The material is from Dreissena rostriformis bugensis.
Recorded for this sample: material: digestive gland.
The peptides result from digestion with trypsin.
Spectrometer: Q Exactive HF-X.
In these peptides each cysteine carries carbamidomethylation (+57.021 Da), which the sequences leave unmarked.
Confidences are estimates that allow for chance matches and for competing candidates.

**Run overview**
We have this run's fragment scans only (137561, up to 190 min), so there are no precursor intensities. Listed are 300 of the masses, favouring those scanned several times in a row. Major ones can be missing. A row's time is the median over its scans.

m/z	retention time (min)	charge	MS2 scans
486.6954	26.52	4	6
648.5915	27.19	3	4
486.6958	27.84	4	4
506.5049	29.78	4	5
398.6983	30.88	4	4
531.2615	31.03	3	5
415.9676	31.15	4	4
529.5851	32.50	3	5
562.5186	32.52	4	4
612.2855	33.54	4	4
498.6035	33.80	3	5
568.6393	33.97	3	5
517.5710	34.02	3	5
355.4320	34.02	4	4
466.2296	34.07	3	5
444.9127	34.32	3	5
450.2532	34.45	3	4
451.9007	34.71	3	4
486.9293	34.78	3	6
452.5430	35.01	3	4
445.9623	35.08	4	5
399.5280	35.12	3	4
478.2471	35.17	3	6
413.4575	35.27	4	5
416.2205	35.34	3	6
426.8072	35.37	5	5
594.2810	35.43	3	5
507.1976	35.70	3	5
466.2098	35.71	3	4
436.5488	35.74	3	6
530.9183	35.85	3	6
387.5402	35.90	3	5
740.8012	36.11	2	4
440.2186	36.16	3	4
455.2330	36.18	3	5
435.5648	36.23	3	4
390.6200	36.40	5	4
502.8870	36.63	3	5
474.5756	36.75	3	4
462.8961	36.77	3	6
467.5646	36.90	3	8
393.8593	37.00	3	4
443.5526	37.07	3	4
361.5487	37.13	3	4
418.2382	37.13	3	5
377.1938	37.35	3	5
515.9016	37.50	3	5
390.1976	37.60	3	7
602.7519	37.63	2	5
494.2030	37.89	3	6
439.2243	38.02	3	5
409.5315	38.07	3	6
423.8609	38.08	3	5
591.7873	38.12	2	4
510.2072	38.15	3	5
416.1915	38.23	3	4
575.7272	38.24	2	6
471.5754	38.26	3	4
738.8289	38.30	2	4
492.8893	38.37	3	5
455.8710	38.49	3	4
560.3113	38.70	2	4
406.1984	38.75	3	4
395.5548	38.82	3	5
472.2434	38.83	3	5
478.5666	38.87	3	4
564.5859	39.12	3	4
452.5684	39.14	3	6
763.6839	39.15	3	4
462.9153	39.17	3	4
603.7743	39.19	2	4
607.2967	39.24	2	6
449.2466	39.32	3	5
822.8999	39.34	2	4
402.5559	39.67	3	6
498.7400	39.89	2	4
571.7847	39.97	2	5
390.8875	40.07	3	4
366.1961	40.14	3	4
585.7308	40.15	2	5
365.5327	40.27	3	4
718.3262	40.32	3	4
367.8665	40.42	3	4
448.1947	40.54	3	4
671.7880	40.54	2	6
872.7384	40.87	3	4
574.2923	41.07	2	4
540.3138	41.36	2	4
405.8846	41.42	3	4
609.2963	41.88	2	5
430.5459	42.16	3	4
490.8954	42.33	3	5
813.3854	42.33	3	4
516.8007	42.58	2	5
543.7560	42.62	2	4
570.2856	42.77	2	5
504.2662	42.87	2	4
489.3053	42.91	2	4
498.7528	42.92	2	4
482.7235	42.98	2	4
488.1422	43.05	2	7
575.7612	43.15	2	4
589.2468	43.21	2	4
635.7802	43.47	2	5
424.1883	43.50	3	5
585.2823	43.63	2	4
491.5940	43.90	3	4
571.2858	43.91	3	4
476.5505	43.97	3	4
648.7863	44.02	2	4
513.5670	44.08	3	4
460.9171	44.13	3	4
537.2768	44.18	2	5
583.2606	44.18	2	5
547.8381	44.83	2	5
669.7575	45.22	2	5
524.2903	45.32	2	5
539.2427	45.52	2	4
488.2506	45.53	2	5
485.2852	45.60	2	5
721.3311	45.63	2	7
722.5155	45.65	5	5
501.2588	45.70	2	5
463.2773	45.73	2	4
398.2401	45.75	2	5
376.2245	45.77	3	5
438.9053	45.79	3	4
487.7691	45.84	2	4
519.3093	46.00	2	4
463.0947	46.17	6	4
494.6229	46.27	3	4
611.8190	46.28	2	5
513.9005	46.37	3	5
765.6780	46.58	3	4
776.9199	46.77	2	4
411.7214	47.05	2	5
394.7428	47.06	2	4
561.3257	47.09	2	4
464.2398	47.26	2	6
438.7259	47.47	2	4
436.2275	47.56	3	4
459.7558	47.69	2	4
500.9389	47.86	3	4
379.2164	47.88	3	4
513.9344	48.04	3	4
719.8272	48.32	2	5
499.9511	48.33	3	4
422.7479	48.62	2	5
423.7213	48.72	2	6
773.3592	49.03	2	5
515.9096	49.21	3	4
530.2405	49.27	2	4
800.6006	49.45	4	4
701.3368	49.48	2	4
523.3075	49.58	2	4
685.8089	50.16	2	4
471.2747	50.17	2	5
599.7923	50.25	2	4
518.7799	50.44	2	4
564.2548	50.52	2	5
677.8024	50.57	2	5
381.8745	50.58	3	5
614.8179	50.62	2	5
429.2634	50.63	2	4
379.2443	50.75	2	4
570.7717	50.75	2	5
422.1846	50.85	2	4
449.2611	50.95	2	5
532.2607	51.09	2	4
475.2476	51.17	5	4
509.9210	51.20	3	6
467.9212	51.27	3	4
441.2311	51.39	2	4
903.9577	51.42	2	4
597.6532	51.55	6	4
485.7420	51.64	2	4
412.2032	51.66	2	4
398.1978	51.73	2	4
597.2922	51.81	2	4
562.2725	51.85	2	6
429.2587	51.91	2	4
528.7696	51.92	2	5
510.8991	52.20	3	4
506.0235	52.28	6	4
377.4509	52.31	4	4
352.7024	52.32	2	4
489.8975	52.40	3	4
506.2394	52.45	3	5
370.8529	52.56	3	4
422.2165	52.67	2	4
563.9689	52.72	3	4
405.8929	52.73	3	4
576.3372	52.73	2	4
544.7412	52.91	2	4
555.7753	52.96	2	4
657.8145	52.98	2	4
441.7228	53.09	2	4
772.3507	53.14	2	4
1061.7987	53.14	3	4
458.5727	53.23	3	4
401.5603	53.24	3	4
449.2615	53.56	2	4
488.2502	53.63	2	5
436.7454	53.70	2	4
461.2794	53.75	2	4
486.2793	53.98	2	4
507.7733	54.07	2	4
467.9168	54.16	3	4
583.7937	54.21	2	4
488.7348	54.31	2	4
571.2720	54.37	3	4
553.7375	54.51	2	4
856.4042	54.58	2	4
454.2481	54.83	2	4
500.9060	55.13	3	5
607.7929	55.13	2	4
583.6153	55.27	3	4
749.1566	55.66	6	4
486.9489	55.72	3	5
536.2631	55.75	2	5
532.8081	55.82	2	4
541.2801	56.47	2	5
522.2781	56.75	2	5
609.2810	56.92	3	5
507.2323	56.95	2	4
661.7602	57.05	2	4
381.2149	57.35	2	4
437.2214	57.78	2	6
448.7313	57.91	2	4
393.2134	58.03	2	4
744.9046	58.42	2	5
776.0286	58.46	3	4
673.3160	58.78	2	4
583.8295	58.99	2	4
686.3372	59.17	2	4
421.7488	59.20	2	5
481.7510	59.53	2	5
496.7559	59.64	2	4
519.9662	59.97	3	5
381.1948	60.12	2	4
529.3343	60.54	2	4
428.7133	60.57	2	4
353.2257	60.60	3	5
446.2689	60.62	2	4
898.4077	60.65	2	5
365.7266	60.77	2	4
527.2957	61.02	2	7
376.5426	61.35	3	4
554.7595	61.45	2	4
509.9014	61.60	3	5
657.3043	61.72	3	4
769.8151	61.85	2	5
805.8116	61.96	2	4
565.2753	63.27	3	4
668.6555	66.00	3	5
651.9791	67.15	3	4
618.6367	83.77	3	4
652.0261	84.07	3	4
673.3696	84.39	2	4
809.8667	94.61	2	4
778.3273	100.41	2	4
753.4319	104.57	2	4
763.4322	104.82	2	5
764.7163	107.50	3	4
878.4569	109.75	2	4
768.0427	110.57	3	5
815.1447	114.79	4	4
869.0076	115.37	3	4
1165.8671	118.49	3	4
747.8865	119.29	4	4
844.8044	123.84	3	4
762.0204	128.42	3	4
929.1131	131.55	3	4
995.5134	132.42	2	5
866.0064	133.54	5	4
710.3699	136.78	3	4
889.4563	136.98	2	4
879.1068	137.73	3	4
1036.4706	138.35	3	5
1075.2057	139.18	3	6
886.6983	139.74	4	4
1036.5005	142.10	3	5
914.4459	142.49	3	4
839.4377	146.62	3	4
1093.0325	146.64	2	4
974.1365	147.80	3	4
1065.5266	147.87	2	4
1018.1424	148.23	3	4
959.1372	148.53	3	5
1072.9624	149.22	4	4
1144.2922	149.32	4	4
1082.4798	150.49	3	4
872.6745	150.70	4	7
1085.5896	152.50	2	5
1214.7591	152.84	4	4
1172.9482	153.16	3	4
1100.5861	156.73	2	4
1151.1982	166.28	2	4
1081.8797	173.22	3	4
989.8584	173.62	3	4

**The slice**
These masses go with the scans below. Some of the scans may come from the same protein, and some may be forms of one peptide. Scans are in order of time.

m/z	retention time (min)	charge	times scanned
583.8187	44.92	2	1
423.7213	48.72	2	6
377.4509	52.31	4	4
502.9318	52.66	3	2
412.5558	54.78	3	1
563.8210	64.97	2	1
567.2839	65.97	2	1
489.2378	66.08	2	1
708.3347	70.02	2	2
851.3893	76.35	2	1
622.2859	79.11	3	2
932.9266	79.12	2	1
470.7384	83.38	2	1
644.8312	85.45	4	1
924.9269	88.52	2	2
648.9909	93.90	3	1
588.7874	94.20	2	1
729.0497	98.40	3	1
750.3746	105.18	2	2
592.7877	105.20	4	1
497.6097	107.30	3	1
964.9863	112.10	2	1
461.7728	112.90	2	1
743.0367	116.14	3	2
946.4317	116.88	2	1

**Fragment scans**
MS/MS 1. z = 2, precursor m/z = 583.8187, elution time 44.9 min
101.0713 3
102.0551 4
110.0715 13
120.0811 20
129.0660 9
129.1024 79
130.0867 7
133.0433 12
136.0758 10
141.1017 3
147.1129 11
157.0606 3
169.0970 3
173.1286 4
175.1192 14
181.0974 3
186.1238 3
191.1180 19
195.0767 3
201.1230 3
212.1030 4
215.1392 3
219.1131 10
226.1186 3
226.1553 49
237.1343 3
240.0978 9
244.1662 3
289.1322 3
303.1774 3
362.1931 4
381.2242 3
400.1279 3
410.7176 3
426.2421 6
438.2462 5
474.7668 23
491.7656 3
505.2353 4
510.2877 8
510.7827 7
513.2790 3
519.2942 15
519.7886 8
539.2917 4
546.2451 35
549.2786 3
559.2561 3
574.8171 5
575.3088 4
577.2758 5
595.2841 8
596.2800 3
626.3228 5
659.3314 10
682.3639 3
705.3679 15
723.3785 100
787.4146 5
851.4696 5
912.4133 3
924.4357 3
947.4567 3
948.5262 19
Call: FAPKPSTGPHK
Confidence in the match: very strong
Assigned peaks: immonium H = 110.0715 | immonium F = 120.0811 | y1-H2O = 129.1024 | y1-NH3 = 130.0867 | internal-AP-CO = 141.1017 | y1 = 147.1129 | internal-AP = 169.0970 | a2 = 191.1180 | b2 = 219.1131 | internal-PK = 226.1553 | y7++ = 362.1931 | y3 = 381.2242 | y8++ = 426.2421 | y4 = 438.2462 | y9++ = 474.7668 | y10++ = 510.2877 | y5 = 539.2917 | prec-H2O++ = 574.8171 | prec-NH3++ = 575.3088 | internal-PSTGPH = 577.2758 | y6 = 626.3228 | y7-H2O = 705.3679 | y7 = 723.3785 | y8 = 851.4696 | y9 = 948.5262

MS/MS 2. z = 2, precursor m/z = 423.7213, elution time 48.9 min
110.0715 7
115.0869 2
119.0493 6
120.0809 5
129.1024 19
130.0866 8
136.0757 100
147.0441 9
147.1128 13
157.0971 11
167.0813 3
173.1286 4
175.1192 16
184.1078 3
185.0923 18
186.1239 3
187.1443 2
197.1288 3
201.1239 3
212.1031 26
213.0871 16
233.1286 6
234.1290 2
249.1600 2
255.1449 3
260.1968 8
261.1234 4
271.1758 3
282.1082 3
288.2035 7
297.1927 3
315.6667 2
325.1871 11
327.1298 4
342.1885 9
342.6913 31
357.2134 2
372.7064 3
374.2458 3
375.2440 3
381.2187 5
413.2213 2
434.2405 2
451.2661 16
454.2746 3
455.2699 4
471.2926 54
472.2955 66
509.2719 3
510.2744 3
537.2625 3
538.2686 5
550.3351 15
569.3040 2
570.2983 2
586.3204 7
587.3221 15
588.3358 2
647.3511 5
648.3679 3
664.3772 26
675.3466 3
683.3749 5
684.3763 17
Call: YPDPNIK
Confidence in the match: very strong
Assigned peaks: y1-H2O = 129.1024 | y1-NH3 = 130.0866 | immonium Y = 136.0757 | y1 = 147.1128 | a2 = 233.1286 | y2 = 260.1968 | b2 = 261.1234 | internal-PNI = 325.1871 | internal-DPN = 327.1298 | y6++ = 342.1885 | y3-NH3 = 357.2134 | y4 = 471.2926 | y5 = 586.3204 | y6 = 683.3749

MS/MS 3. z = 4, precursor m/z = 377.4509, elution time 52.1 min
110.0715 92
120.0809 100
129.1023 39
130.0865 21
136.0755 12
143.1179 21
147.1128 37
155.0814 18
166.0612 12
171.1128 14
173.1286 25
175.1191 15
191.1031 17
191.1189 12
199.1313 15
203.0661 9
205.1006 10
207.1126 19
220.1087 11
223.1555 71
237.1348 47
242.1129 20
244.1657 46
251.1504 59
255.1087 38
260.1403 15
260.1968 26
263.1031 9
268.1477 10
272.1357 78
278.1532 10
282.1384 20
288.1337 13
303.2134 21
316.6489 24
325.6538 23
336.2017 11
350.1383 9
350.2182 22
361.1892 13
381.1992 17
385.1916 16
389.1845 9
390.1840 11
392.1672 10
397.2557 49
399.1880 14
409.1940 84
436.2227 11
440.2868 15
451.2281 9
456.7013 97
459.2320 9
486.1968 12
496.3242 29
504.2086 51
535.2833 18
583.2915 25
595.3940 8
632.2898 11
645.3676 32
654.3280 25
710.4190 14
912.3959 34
Call: DRHPGSFDIVHVK
Confidence in the match: very strong
Assigned peaks: immonium H = 110.0715 | immonium F = 120.0809 | y1-H2O = 129.1023 | y1-NH3 = 130.0865 | y1 = 147.1128 | internal-PG = 155.0814 | b3++ = 205.1006 | internal-VH = 237.1348 | internal-PGS = 242.1129 | b2-NH3 = 255.1087 | internal-FD = 263.1031 | b2 = 272.1357 | b5++ = 282.1384 | b6-H2O++ = 316.6489 | b6++ = 325.6538 | internal-VHV = 336.2017 | internal-IVH = 350.2182 | a3 = 381.1992 | internal-PGSF = 389.1845 | b7-H2O++ = 390.1840 | b3-NH3 = 392.1672 | b7++ = 399.1880 | b3 = 409.1940 | b8++ = 456.7013 | internal-PGSFD = 504.2086 | y5 = 595.3940 | b6-H2O = 632.2898 | y6 = 710.4190 | b8 = 912.3959

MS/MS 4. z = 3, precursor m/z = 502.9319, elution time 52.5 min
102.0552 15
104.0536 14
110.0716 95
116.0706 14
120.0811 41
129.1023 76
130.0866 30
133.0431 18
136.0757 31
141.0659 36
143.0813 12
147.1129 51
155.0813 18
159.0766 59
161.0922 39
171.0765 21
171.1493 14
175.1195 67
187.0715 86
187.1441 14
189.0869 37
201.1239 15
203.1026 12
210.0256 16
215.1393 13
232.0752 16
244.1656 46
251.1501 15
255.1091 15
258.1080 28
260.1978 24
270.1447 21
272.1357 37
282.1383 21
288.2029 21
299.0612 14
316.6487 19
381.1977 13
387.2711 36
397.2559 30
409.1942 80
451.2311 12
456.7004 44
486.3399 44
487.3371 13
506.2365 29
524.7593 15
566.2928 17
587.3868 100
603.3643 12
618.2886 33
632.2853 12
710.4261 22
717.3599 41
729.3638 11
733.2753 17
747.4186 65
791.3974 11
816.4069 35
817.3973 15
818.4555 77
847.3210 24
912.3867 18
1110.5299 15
The same neutral mass as scan 3, in a different charge state and at about the same time. Recurring here: scan 3's b2, b3, b5++, b8++, y1 and y6.
Call: DRHPGSFDIVHVK
Confidence in the match: very strong
Assigned peaks: immonium H = 110.0716 | immonium F = 120.0811 | y1-H2O = 129.1023 | y1-NH3 = 130.0866 | y1 = 147.1129 | b2-NH3 = 255.1091 | b2 = 272.1357 | b5++ = 282.1383 | b6-H2O++ = 316.6487 | a3 = 381.1977 | b3 = 409.1942 | b8++ = 456.7004 | b6-H2O = 632.2853 | y6 = 710.4261

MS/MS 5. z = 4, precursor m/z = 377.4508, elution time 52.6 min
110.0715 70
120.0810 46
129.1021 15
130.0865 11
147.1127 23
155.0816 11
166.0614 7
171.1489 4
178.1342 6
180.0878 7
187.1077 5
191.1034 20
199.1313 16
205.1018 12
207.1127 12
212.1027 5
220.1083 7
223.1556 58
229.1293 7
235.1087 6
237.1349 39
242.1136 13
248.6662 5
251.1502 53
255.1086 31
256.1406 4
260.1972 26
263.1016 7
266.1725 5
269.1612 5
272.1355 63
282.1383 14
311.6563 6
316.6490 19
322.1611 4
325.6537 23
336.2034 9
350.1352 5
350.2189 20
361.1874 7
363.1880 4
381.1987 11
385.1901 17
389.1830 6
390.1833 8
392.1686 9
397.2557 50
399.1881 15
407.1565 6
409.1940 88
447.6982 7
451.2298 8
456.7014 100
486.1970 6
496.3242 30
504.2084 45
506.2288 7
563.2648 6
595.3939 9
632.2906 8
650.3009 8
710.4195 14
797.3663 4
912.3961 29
The same neutral mass as scan 4, at another charge and at about the same time. Recurring here: that scan's b2, b3, b5++, b8++, y1 and y6.
Call: DRHPGSFDIVHVK
Confidence in the match: strong
Lower-ranked matches: DRHPGSFDVIHVK (very weak)
Assigned peaks (top candidate): immonium H = 110.0715 | immonium F = 120.0810 | y1-H2O = 129.1021 | y1-NH3 = 130.0865 | y1 = 147.1127 | internal-PG = 155.0816 | b3++ = 205.1018 | internal-SF-CO = 207.1127 | internal-SF = 235.1087 | internal-VH = 237.1349 | internal-PGS = 242.1136 | b2-NH3 = 255.1086 | internal-FD = 263.1016 | b2 = 272.1355 | b5++ = 282.1383 | b6-H2O++ = 316.6490 | b6++ = 325.6537 | internal-VHV = 336.2034 | internal-SFD = 350.1352 | internal-IVH = 350.2189 | a3 = 381.1987 | internal-PGSF = 389.1830 | b7-H2O++ = 390.1833 | b3-NH3 = 392.1686 | b7++ = 399.1881 | internal-GSFD = 407.1565 | b3 = 409.1940 | b8-H2O++ = 447.6982 | b8++ = 456.7014 | internal-PGSFD = 504.2084 | b5 = 563.2648 | y5 = 595.3939 | b6-H2O = 632.2906 | b6 = 650.3009 | y6 = 710.4195 | b7 = 797.3663 | b8 = 912.3961

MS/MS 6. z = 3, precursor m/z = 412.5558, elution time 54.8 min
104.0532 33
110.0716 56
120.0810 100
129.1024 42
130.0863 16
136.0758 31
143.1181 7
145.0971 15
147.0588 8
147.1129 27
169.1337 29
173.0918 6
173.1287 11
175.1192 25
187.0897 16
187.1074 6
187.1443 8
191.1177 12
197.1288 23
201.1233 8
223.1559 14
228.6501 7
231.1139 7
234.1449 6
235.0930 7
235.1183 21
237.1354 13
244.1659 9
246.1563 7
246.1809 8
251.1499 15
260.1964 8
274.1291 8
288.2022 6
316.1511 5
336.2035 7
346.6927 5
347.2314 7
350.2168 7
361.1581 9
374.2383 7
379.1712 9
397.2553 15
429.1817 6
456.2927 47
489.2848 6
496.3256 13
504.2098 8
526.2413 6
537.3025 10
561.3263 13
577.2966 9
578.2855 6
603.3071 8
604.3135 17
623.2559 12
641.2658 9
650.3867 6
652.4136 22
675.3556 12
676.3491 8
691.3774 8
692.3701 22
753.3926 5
Relative to scan 5, the neutral mass is about 271.13 Da lighter. Recurring here: scan 5's y1. Shifted by that mass: that scan's b6 to 379.1712 (b4 here), b7 to 526.2413 (b5 here), b8 to 641.2658 (b6 here).
Call: HPGSFDIVHVK
Confidence in the match: strong
Assigned peaks: immonium H = 110.0716 | immonium F = 120.0810 | y1-H2O = 129.1024 | y1-NH3 = 130.0863 | y1 = 147.1129 | b2 = 235.1183 | y2 = 246.1809 | b3-H2O = 274.1291 | internal-VHV = 336.2035 | internal-IVH = 350.2168 | b4-H2O = 361.1581 | b4 = 379.1712 | internal-PGSFD = 504.2098 | b5 = 526.2413 | b6-H2O = 623.2559 | b6 = 641.2658

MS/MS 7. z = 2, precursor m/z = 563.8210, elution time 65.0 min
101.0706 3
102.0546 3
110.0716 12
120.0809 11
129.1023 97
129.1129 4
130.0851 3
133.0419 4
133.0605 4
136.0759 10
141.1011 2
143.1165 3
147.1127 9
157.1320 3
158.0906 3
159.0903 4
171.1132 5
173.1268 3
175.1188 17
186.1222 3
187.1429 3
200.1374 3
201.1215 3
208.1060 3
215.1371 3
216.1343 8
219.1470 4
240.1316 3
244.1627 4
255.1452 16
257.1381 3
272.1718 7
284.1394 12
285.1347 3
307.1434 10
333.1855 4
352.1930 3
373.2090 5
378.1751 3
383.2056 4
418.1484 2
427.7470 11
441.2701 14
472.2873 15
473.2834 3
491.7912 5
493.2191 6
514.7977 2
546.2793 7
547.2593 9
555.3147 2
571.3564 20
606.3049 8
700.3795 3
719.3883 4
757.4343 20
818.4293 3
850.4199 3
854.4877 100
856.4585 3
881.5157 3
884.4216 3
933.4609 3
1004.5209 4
Call: GSKPWVSLPR
Confidence in the match: very strong
Assigned peaks: immonium R = 129.1129 | y1-NH3 = 158.0906 | immonium W = 159.0903 | y1 = 175.1188 | b3-H2O = 255.1452 | y2 = 272.1718 | internal-PWV = 383.2056 | y7++ = 427.7470 | y4 = 472.2873 | y8++ = 491.7912 | y5 = 571.3564 | y6 = 757.4343 | y7 = 854.4877

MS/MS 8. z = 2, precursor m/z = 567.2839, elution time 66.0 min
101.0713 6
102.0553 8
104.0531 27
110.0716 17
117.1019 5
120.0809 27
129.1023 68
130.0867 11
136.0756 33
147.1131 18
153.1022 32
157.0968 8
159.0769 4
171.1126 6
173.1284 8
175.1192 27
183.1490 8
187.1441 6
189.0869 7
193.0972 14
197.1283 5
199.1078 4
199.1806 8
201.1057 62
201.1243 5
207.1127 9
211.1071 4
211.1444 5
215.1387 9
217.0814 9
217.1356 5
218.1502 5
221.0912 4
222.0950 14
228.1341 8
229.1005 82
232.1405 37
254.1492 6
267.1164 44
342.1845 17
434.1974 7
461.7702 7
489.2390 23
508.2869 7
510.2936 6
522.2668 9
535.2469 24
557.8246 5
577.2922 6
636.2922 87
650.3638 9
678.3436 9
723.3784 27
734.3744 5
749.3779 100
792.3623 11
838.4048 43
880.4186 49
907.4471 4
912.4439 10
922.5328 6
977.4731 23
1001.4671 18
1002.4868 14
Call: GVPMITTSDGR
Confidence in the match: very strong
Assigned peaks: immonium M = 104.0531 | a2 = 129.1023 | b2 = 157.0968 | y1 = 175.1192 | internal-IT-CO = 187.1441 | internal-TS = 189.0869 | internal-VP = 197.1283 | internal-PM-CO = 201.1057 | internal-IT = 215.1387 | internal-PM = 229.1005 | y2 = 232.1405 | b3 = 254.1492 | internal-PMI = 342.1845 | y4 = 434.1974 | y9++ = 489.2390 | y5 = 535.2469 | y6 = 636.2922 | y7 = 749.3779 | y8 = 880.4186 | y9 = 977.4731

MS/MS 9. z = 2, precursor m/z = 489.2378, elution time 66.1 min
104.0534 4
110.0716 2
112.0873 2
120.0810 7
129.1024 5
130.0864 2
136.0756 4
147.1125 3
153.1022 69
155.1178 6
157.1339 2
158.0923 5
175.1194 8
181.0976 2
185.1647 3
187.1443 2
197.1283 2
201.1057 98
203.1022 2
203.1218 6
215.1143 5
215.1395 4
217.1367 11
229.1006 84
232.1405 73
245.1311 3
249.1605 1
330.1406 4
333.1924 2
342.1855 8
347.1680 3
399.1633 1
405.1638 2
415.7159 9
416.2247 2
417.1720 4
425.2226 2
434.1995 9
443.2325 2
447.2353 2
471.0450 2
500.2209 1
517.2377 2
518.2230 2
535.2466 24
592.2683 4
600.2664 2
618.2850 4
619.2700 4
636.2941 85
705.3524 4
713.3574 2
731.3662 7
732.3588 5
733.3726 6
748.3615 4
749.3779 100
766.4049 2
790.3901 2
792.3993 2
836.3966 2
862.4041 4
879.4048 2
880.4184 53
Compared with scan 8, this peptide measures about 156.09 Da lighter. Shared peaks include that scan's y1, y2, y4, y5, y6, y7 and y8.
Call: PMITTSDGR
Confidence in the match: very strong
Assigned peaks: immonium M = 104.0534 | immonium R-NH3 = 112.0873 | y1-NH3 = 158.0923 | y1 = 175.1194 | internal-IT-CO = 187.1443 | internal-IT-H2O = 197.1283 | a2 = 201.1057 | internal-TT = 203.1022 | y2-NH3 = 215.1143 | internal-IT = 215.1395 | internal-MI-CO = 217.1367 | b2 = 229.1006 | y2 = 232.1405 | internal-MI = 245.1311 | y3-NH3 = 330.1406 | b3 = 342.1855 | y3 = 347.1680 | internal-TTSD = 405.1638 | y4-NH3 = 417.1720 | b4-H2O = 425.2226 | y4 = 434.1995 | b4 = 443.2325 | y5-H2O = 517.2377 | y5-NH3 = 518.2230 | y5 = 535.2466 | y6-H2O = 618.2850 | y6-NH3 = 619.2700 | y6 = 636.2941 | y7-H2O = 731.3662 | y7-NH3 = 732.3588 | y7 = 749.3779 | y8-H2O = 862.4041 | y8 = 880.4184

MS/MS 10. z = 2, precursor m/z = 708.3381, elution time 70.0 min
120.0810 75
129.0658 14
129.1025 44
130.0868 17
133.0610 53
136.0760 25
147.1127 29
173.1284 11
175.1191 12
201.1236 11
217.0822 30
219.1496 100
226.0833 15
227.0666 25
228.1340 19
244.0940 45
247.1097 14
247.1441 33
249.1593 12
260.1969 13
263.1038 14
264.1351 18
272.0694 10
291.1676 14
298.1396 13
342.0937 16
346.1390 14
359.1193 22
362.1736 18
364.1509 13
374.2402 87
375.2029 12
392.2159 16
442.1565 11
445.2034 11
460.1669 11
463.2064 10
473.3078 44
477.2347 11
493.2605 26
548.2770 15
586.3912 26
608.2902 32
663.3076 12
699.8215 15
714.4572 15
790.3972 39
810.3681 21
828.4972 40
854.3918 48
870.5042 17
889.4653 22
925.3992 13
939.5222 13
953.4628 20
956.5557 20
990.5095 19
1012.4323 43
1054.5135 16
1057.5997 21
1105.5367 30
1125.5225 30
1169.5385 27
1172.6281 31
Call: no peptide assigned

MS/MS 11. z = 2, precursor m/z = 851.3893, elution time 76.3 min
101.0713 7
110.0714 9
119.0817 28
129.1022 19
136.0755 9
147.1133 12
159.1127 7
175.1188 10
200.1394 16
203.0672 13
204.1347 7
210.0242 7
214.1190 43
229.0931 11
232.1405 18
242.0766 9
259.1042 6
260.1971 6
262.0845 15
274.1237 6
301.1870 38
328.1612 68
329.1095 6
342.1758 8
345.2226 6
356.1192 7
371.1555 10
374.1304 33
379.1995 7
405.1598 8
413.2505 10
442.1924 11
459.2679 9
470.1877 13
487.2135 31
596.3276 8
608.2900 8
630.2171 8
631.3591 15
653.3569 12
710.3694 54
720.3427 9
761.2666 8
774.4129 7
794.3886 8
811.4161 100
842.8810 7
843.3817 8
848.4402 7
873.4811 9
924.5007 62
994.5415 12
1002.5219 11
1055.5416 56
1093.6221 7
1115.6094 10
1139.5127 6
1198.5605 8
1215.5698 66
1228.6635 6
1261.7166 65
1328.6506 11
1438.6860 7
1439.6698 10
Call: DSGNLCMITGGHNLGR
Confidence in the match: very strong
Assigned peaks: immonium H = 110.0714 | y1 = 175.1188 | b2 = 203.0672 | y2 = 232.1405 | b3-H2O = 242.0766 | internal-SGN = 259.1042 | internal-LC = 274.1237 | y3 = 345.2226 | b4-H2O = 356.1192 | b4 = 374.1304 | internal-LCM = 405.1598 | y4 = 459.2679 | b5-NH3 = 470.1877 | b5 = 487.2135 | y5 = 596.3276 | y11++ = 608.2900 | b6-NH3 = 630.2171 | y7 = 710.3694 | b7-NH3 = 761.2666 | y8-NH3 = 794.3886 | y8 = 811.4161 | prec-NH3++ = 842.8810 | prec-NH3++ M+1 = 843.3817 | y9 = 924.5007 | y10 = 1055.5416 | y11 = 1215.5698 | y12 = 1328.6506

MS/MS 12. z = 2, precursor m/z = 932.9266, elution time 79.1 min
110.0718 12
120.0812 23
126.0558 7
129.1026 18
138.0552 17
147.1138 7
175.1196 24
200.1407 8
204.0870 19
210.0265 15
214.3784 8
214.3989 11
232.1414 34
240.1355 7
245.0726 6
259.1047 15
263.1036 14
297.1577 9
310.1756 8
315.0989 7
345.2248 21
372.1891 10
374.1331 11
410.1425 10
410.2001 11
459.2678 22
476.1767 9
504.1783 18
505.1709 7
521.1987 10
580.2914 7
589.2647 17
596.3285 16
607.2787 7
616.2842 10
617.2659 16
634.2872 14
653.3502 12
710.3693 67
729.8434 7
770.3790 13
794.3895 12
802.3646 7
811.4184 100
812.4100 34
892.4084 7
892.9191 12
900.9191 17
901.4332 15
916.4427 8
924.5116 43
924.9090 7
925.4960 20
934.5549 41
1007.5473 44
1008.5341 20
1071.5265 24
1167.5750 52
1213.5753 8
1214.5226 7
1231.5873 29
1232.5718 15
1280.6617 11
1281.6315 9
Relative to scan 11, the neutral mass is about 163.07 Da heavier. Recurring here: that scan's y1, y2, y3, y4, y5, y7, y8 and y9.
Call: FDSGNLCM[+15.9949]ITGGHNLGR
Confidence in the match: very strong
Assigned peaks: immonium H = 110.0718 | immonium F = 120.0812 | y1 = 175.1196 | y2 = 232.1414 | internal-SGN = 259.1047 | b2 = 263.1036 | y3 = 345.2248 | internal-SGNL = 372.1891 | internal-DSGN = 374.1331 | y4 = 459.2678 | b5-NH3 = 504.1783 | b5 = 521.1987 | y5 = 596.3285 | y11-H2O++ = 607.2787 | y11++ = 616.2842 | b6-NH3 = 617.2659 | b6 = 634.2872 | y6 = 653.3502 | y7 = 710.3693 | y13++ = 729.8434 | y8-NH3 = 794.3895 | y8 = 811.4184 | y9 = 924.5116 | y10-CH4SO = 1007.5473 | y10 = 1071.5265 | y11-CH4SO = 1167.5750 | y11-H2O = 1213.5753 | y11 = 1231.5873 | y12-CH4SO = 1280.6617

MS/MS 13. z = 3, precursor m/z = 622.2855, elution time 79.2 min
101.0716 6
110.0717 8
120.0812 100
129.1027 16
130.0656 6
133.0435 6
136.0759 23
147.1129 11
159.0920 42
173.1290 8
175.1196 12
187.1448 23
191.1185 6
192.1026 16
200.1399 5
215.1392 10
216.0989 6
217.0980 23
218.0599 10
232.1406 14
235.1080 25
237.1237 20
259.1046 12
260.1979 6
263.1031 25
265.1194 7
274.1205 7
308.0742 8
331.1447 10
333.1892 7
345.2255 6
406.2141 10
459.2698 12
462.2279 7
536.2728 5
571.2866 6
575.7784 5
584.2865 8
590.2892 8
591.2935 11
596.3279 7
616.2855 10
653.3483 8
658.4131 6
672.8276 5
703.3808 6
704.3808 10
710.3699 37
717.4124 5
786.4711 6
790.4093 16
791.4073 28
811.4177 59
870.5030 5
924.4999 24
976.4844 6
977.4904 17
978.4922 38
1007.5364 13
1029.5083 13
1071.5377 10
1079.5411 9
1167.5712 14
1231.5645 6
The same neutral mass as scan 12, in a different charge state and at about the same time. Shared peaks include scan 12's y5, y6, y7, y8, y9, y10, y11 and y11++.
Call: FDSGNLCM[+15.9949]ITGGHNLGR
Confidence in the match: very strong
Assigned peaks: immonium H = 110.0717 | immonium F = 120.0812 | immonium C(cam) = 133.0435 | y1 = 175.1196 | internal-IT-CO = 187.1448 | internal-IT = 215.1392 | internal-TGG = 216.0989 | y2 = 232.1406 | a2 = 235.1080 | internal-SGN = 259.1046 | b2 = 263.1031 | internal-LC = 274.1205 | internal-CM[+15.9949] = 308.0742 | y3 = 345.2255 | y8++ = 406.2141 | y4 = 459.2698 | y10++ = 536.2728 | y11-CH4SO++ = 584.2865 | y5 = 596.3279 | y11++ = 616.2855 | y6 = 653.3483 | y12++ = 672.8276 | y7 = 710.3699 | y8 = 811.4177 | y9 = 924.4999 | y10-CH4SO = 1007.5364 | y10 = 1071.5377 | y11-CH4SO = 1167.5712 | y11 = 1231.5645

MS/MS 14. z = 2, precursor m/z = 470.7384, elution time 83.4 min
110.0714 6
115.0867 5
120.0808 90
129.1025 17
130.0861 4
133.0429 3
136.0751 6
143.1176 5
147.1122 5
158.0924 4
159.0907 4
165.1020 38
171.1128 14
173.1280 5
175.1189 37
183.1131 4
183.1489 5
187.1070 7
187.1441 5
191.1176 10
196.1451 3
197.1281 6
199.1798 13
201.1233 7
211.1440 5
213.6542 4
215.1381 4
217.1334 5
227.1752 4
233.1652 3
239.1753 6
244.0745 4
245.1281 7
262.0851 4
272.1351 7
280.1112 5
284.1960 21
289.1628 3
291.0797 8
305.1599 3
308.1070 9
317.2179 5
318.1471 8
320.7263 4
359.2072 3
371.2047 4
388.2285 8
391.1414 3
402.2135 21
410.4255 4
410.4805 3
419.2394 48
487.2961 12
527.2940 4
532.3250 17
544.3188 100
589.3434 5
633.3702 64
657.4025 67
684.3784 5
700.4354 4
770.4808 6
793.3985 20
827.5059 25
Call: FCTIPFR
Confidence in the match: very strong
Assigned peaks: immonium F = 120.0808 | immonium C(cam) = 133.0429 | y1-NH3 = 158.0924 | y1 = 175.1189 | a2 = 280.1112 | y2-NH3 = 305.1599 | b2 = 308.1070 | b3-H2O = 391.1414 | y3-NH3 = 402.2135 | y3 = 419.2394 | y4 = 532.3250 | y5 = 633.3702 | y6 = 793.3985

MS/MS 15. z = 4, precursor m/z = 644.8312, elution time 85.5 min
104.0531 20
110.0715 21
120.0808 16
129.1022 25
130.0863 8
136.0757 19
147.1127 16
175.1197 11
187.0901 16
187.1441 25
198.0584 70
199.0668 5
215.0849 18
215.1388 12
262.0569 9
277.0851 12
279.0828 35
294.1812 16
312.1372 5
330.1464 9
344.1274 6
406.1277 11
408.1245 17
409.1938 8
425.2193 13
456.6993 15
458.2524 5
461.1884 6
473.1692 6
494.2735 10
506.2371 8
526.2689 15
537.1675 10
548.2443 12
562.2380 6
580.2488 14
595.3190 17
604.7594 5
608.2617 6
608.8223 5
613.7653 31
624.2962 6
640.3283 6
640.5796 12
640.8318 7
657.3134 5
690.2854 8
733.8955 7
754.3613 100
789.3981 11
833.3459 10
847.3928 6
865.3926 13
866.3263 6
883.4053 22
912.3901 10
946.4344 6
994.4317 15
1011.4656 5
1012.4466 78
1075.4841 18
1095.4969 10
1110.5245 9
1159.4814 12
Call: unidentified

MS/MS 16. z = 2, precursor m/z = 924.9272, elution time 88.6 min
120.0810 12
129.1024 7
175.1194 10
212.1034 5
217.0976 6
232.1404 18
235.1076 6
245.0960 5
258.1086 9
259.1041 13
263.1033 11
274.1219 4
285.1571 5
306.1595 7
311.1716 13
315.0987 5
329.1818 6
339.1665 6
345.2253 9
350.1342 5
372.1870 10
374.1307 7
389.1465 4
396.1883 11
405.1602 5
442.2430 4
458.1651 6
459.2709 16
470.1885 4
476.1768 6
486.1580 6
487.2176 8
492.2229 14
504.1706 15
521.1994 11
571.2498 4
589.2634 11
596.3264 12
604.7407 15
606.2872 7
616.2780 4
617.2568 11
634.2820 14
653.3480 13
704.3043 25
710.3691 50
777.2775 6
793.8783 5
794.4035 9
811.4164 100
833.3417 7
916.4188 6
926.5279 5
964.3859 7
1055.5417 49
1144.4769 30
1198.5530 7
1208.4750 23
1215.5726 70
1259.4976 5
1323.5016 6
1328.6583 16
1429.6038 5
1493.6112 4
Compared with scan 13, this peptide measures about 15.99 Da lighter. Recurring here: scan 13's y1, y2, y3, y4, y5, y6, y7 and y8. Moved by the same mass: scan 13's y10 to 1055.5417, y11 to 1215.5726.
Call: FDSGNLCMITGGHNLGR
Confidence in the match: very strong
Assigned peaks: immonium F = 120.0810 | y1 = 175.1194 | y2 = 232.1404 | a2 = 235.1076 | internal-SGN = 259.1041 | b2 = 263.1033 | internal-LC = 274.1219 | internal-GNL = 285.1571 | internal-ITGG = 329.1818 | y3 = 345.2253 | b3 = 350.1342 | internal-SGNL = 372.1870 | internal-DSGN = 374.1307 | b4-H2O = 389.1465 | internal-LCM = 405.1602 | y4-NH3 = 442.2430 | y4 = 459.2709 | b5-NH3 = 504.1706 | b5 = 521.1994 | y5 = 596.3264 | a6 = 606.2872 | b6-H2O = 616.2780 | b6-NH3 = 617.2568 | b6 = 634.2820 | y6 = 653.3480 | y7 = 710.3691 | y15++ = 793.8783 | y8 = 811.4164 | prec-NH3++ = 916.4188 | y10 = 1055.5417 | y11-NH3 = 1198.5530 | y11 = 1215.5726 | y12 = 1328.6583

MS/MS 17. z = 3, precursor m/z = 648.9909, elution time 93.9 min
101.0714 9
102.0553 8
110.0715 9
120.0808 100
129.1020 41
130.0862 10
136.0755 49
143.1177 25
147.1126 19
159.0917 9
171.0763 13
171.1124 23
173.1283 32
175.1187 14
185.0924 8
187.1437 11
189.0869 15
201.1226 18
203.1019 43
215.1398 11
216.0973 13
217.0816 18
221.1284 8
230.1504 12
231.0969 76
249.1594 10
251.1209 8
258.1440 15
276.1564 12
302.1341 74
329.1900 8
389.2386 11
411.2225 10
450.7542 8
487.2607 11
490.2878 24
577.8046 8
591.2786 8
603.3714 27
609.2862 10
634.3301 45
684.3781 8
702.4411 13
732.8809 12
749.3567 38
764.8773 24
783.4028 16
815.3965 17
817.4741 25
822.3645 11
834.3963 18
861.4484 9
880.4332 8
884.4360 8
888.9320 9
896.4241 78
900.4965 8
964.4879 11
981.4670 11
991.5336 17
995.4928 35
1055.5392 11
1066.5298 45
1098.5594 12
Call: TDTKYPAGFM[+15.9949]DVITIEK
Confidence in the match: very strong
Assigned peaks: immonium E = 102.0553 | immonium F = 120.0808 | y1-H2O = 129.1020 | y1-NH3 = 130.0862 | immonium Y = 136.0755 | y1 = 147.1126 | a2 = 189.0869 | b2 = 217.0816 | y2-H2O = 258.1440 | y2 = 276.1564 | y3 = 389.2386 | y4 = 490.2878 | b5-H2O = 591.2786 | y5 = 603.3714 | b5 = 609.2862 | y6 = 702.4411 | y7 = 817.4741 | b8 = 834.3963 | y8-CH4SO = 900.4965 | y8 = 964.4879 | b9 = 981.4670

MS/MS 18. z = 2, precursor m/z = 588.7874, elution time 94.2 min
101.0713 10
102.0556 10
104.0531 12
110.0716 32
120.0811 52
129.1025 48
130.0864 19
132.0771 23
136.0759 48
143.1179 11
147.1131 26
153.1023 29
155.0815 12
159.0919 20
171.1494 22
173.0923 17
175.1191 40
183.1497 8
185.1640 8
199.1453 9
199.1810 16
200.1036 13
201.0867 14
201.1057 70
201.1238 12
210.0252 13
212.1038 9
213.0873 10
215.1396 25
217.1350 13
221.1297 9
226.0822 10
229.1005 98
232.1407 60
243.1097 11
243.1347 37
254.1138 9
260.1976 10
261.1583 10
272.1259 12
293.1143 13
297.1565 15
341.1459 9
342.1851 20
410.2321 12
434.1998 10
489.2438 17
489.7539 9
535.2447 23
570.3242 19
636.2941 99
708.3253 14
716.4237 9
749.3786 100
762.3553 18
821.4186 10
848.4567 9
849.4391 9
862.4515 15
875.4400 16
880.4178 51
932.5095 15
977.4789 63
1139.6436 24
Against scan 8, this peptide measures about 43.01 Da heavier. The peaks in common include that scan's y2, y4, y5, y6, y7, y8, y9 and y9++. Moved by the same mass: scan 8's b2 to 200.1036, b3 to 297.1565.
Call: [+43.0058]-GVPMITTSDGR
Confidence in the match: strong
Assigned peaks: immonium M = 104.0531 | y1 = 175.1191 | b2 = 200.1036 | y2 = 232.1407 | b3 = 297.1565 | internal-PMI = 342.1851 | y4 = 434.1998 | y9++ = 489.2438 | y5 = 535.2447 | y6 = 636.2941 | y7 = 749.3786 | y8 = 880.4178 | y9 = 977.4789

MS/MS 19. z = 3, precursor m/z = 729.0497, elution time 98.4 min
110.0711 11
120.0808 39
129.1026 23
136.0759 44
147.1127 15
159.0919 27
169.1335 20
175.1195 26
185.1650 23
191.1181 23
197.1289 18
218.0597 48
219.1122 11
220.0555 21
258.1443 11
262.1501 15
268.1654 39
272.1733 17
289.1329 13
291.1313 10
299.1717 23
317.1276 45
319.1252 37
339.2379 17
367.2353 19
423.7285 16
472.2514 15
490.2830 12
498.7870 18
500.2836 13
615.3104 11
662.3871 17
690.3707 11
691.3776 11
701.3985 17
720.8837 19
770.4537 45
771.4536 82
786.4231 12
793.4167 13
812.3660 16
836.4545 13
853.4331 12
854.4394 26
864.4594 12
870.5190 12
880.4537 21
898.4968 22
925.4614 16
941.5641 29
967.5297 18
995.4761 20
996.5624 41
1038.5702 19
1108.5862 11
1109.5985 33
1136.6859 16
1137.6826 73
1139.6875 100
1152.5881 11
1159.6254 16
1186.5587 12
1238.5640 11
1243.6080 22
Call: VRTDTKYPAGFMDVITIEK as its M+1 isotope
Confidence in the match: moderate
Assigned peaks: b2-NH3++ = 120.0808 | y1-H2O = 129.1026 | immonium Y = 136.0759 | y1 = 147.1127 | y2-H2O = 258.1443 | b7-H2O++ = 423.7285 | b4 = 472.2514 | y4 = 490.2830 | b6 = 701.3985 | b7 = 864.4594 | y10 = 1152.5881

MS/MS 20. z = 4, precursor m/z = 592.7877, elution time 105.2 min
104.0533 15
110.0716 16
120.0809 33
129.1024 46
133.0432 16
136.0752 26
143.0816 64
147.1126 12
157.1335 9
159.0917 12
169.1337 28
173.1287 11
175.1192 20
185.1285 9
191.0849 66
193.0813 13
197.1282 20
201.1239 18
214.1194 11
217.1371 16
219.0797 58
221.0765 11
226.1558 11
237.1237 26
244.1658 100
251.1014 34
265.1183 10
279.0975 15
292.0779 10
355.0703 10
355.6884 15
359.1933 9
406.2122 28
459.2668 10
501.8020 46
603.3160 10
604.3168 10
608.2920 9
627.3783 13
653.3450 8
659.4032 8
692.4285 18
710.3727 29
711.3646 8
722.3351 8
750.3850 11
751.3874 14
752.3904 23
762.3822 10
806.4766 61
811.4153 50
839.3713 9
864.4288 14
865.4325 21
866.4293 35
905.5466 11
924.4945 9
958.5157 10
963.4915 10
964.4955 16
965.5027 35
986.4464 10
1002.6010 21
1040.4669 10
Compared with scan 12, the neutral mass is about 503.28 Da heavier. Recurring here: that scan's y1, y4, y6, y7, y8 and y9.
Call: DFIKFDSGNLCM[+15.9949]ITGGHNLGR
Confidence in the match: strong
Assigned peaks: immonium M = 104.0533 | immonium H = 110.0716 | immonium F = 120.0809 | immonium C(cam) = 133.0432 | y1 = 175.1192 | y7++ = 355.6884 | y8++ = 406.2122 | y4 = 459.2668 | y6 = 653.3450 | y7 = 710.3727 | y8 = 811.4153 | y9 = 924.4945
Another precursor seems to contribute: SMVNFMLDPK (2+, m/z 591.29): y1 = 147.1126 | b2 = 219.0797 | y2 = 244.1658 | y3 = 359.1933 | y5 = 603.3160 | y6 = 750.3850 | y7 = 864.4288 | y8 = 963.4915

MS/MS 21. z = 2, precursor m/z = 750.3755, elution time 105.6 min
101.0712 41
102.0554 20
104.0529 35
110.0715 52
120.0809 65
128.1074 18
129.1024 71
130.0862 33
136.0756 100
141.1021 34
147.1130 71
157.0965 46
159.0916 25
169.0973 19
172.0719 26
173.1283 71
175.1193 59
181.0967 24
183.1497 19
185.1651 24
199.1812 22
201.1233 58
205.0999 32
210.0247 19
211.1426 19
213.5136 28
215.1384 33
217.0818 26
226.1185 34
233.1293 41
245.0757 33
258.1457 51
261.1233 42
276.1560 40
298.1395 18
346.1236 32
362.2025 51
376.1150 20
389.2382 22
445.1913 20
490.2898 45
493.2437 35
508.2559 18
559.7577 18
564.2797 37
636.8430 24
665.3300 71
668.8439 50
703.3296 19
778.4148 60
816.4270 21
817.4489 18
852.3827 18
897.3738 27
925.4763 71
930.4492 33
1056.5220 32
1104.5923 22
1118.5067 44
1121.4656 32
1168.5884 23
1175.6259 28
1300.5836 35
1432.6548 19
Relative to scan 17, the neutral mass is about 445.21 Da lighter. The peaks in common include that scan's y1, y2, y3 and y4.
Call: YPAGFM[+15.9949]DVITIEK
Confidence in the match: very strong
Assigned peaks: immonium E = 102.0554 | immonium M = 104.0529 | immonium F = 120.0809 | y1-H2O = 129.1024 | y1-NH3 = 130.0862 | immonium Y = 136.0756 | y1 = 147.1130 | internal-PAG = 226.1185 | a2 = 233.1293 | y2-H2O = 258.1457 | b2 = 261.1233 | y2 = 276.1560 | y3 = 389.2382 | y4 = 490.2898 | y12-CH4SO++ = 636.8430 | y12++ = 668.8439 | b8 = 897.3738 | y10-CH4SO = 1104.5923 | y10 = 1168.5884 | y11-CH4SO = 1175.6259

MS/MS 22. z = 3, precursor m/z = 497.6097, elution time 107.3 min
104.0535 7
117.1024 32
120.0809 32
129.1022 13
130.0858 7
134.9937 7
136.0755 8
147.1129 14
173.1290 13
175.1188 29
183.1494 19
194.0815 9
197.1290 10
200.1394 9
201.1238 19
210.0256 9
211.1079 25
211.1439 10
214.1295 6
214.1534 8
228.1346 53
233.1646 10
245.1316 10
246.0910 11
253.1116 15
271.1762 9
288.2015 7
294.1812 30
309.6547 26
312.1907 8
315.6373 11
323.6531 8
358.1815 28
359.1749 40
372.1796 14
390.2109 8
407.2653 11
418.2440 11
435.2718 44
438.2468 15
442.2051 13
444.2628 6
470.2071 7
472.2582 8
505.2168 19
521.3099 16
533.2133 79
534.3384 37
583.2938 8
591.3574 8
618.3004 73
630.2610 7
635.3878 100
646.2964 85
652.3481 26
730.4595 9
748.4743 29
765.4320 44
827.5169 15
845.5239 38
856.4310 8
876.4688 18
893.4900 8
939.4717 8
Call: SRECLPLT[+27.9949]VFLK
Confidence in the match: weak
Assigned peaks: immonium F = 120.0809 | y1-H2O = 129.1022 | y1-NH3 = 130.0858 | y1 = 147.1129 | b5++ = 323.6531 | b6++ = 372.1796 | y3 = 407.2653 | a4 = 505.2168 | b4 = 533.2133 | a5 = 618.3004 | y5 = 635.3878 | b5 = 646.2964 | y6-H2O = 730.4595 | y7-H2O = 827.5169 | y7 = 845.5239 | b7 = 856.4310

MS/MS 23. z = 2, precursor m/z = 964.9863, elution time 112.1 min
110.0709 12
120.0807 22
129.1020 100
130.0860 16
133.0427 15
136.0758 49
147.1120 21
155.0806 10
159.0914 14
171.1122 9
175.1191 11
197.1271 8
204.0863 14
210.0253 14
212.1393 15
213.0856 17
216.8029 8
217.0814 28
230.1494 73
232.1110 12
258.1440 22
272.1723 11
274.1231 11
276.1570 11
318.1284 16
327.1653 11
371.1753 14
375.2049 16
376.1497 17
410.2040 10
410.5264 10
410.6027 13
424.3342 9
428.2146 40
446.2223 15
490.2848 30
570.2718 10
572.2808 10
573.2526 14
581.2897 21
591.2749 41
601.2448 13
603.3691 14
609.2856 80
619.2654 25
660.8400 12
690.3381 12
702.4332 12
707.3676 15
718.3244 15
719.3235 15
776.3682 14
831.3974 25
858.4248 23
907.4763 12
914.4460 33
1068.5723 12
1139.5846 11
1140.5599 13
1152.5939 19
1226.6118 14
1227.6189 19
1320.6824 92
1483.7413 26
Relative to scan 17, this peptide measures about 15.99 Da lighter. Recurring here: that scan's b2, b5, y1, y2, y4, y5 and y6.
Call: TDTKYPAGFMDVITIEK
Confidence in the match: very strong
Assigned peaks: immonium F = 120.0807 | y1-H2O = 129.1020 | y1-NH3 = 130.0860 | immonium Y = 136.0758 | y1 = 147.1120 | internal-TK-H2O = 212.1393 | b2 = 217.0814 | internal-TK = 230.1494 | y2-H2O = 258.1440 | y2 = 276.1570 | b3 = 318.1284 | b4-H2O = 428.2146 | b4 = 446.2223 | y4 = 490.2848 | a5 = 581.2897 | b5-H2O = 591.2749 | y5 = 603.3691 | b5 = 609.2856 | y12++ = 660.8400 | y6 = 702.4332 | y10 = 1152.5939 | y12 = 1320.6824 | y13 = 1483.7413

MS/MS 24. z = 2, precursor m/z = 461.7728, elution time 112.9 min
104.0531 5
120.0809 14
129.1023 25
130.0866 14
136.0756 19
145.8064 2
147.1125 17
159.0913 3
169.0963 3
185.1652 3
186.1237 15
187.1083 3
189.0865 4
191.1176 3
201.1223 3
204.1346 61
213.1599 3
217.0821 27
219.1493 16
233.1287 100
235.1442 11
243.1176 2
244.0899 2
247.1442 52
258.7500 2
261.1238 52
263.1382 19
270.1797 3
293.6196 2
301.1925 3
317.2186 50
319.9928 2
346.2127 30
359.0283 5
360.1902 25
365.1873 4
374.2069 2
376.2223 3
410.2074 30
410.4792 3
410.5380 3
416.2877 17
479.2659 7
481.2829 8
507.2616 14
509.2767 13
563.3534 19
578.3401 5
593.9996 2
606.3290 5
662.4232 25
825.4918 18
Call: PYVFVIGK
Confidence in the match: very strong
Assigned peaks: immonium F = 120.0809 | y1-H2O = 129.1023 | y1-NH3 = 130.0866 | immonium Y = 136.0756 | y1 = 147.1125 | internal-VI-CO = 185.1652 | y2-H2O = 186.1237 | y2-NH3 = 187.1083 | y2 = 204.1346 | internal-VI = 213.1599 | internal-VF-CO = 219.1493 | a2 = 233.1287 | internal-YV-CO = 235.1442 | internal-VF = 247.1442 | b2 = 261.1238 | internal-YV = 263.1382 | internal-VIG = 270.1797 | y3 = 317.2186 | internal-VFV = 346.2127 | b3 = 360.1902 | internal-YVF = 410.2074 | y4 = 416.2877 | a4 = 479.2659 | b4 = 507.2616 | internal-YVFV = 509.2767 | y5 = 563.3534 | b5 = 606.3290 | y6 = 662.4232 | y7 = 825.4918

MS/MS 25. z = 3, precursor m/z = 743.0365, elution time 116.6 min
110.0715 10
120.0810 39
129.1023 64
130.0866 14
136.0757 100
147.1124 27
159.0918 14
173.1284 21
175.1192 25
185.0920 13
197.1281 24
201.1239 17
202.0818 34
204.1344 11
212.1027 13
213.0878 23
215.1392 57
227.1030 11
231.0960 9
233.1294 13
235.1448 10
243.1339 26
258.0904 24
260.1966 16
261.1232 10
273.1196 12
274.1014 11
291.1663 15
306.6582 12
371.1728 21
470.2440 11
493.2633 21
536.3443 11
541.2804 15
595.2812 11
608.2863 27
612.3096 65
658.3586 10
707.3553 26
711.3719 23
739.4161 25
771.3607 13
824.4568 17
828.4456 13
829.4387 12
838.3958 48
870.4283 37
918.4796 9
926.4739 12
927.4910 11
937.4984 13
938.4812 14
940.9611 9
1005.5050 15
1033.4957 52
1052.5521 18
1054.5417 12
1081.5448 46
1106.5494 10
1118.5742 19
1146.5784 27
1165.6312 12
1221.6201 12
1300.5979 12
Call: unknown

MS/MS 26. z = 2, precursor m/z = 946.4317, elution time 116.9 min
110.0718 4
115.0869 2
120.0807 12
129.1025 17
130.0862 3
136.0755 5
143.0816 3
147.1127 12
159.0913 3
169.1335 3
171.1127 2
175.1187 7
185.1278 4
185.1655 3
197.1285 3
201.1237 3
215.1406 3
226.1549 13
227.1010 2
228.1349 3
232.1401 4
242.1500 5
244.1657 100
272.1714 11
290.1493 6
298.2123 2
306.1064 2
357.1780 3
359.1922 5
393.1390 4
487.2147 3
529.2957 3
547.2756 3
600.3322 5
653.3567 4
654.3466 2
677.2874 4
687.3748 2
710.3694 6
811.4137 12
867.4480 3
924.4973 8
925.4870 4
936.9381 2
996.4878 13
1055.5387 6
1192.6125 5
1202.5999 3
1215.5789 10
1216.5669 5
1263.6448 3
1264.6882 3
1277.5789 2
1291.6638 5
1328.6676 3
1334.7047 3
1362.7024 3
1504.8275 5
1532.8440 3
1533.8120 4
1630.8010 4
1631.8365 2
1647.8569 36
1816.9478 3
Compared with scan 16, this peptide measures about 43.01 Da heavier. Recurring here: that scan's y1, y2, y7, y8, y10, y11 and y12. Moved by the same mass: that scan's b2 to 306.1064, b3 to 393.1390, b6 to 677.2874.
Call: [+43.0058]-FDSGNLCMITGGHNLGR
Confidence in the match: strong
Assigned peaks: immonium H = 110.0718 | immonium F = 120.0807 | y1 = 175.1187 | y2 = 232.1401 | b2 = 306.1064 | b3 = 393.1390 | b6 = 677.2874 | y7 = 710.3694 | y8 = 811.4137 | y9 = 924.4973 | y10 = 1055.5387 | y11 = 1215.5789 | y12 = 1328.6676

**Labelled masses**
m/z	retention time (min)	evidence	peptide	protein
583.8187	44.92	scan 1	FAPKPSTGPHK	40S ribosomal protein S4 (A0A9D4HLY9)
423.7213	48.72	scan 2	YPDPNIK	40S ribosomal protein S4 (A0A9D4HLY9)
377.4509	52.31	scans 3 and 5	DRHPGSFDIVHVK	40S ribosomal protein S4 (A0A9D4HLY9)
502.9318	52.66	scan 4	DRHPGSFDIVHVK	40S ribosomal protein S4 (A0A9D4HLY9)
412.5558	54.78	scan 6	HPGSFDIVHVK	40S ribosomal protein S4 (A0A9D4HLY9)
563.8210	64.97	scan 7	GSKPWVSLPR	40S ribosomal protein S4 (A0A9D4HLY9)
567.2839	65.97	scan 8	GVPMITTSDGR	40S ribosomal protein S4 (A0A9D4HLY9)
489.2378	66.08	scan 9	PMITTSDGR	40S ribosomal protein S4 (A0A9D4HLY9)
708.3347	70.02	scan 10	not assigned	-
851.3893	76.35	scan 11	DSGNLCMITGGHNLGR	40S ribosomal protein S4 (A0A9D4HLY9)
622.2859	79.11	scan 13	FDSGNLCM[+15.9949]ITGGHNLGR	40S ribosomal protein S4 (A0A9D4HLY9)
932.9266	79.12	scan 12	FDSGNLCM[+15.9949]ITGGHNLGR	40S ribosomal protein S4 (A0A9D4HLY9)
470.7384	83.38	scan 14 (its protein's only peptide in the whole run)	FCTIPFR	EGF-like domain-containing protein (A0A9D4FZF5) (rests on one peptide)
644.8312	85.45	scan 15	not assigned	-
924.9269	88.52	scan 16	FDSGNLCMITGGHNLGR	40S ribosomal protein S4 (A0A9D4HLY9)
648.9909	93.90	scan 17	TDTKYPAGFM[+15.9949]DVITIEK	40S ribosomal protein S4 (A0A9D4HLY9)
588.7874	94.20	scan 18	[+43.0058]-GVPMITTSDGR	40S ribosomal protein S4 (A0A9D4HLY9)
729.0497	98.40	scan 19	VRTDTKYPAGFMDVITIEK as its M+1 isotope (uncertain)	40S ribosomal protein S4 (A0A9D4HLY9), if the peptide is right
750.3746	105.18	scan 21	YPAGFM[+15.9949]DVITIEK	40S ribosomal protein S4 (A0A9D4HLY9)
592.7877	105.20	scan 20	DFIKFDSGNLCM[+15.9949]ITGGHNLGR	40S ribosomal protein S4 (A0A9D4HLY9)
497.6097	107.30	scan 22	SRECLPLT[+27.9949]VFLK (only a guess)	40S ribosomal protein S4 (A0A9D4HLY9), if the peptide is right
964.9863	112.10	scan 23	TDTKYPAGFMDVITIEK	40S ribosomal protein S4 (A0A9D4HLY9)
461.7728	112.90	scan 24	PYVFVIGK	40S ribosomal protein S4 (A0A9D4HLY9)
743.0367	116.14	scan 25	not assigned	-
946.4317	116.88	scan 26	[+43.0058]-FDSGNLCMITGGHNLGR	40S ribosomal protein S4 (A0A9D4HLY9)

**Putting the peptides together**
- Scans 1, 2, 3, 4, 5, 6, 7, 8, 9, 11, 12, 13, 16, 17, 18, 20, 21, 23, 24 and 26: 13 peptides of 40S ribosomal protein S4 (DPMN_049234, A0A9D4HLY9, Dreissena polymorpha). These scans cover residues 28-38, 79-95, 136-146, 150-156, 172-192, 200-212 and 224-241 of its 262 residues. Scans 19 and 22 may belong here too.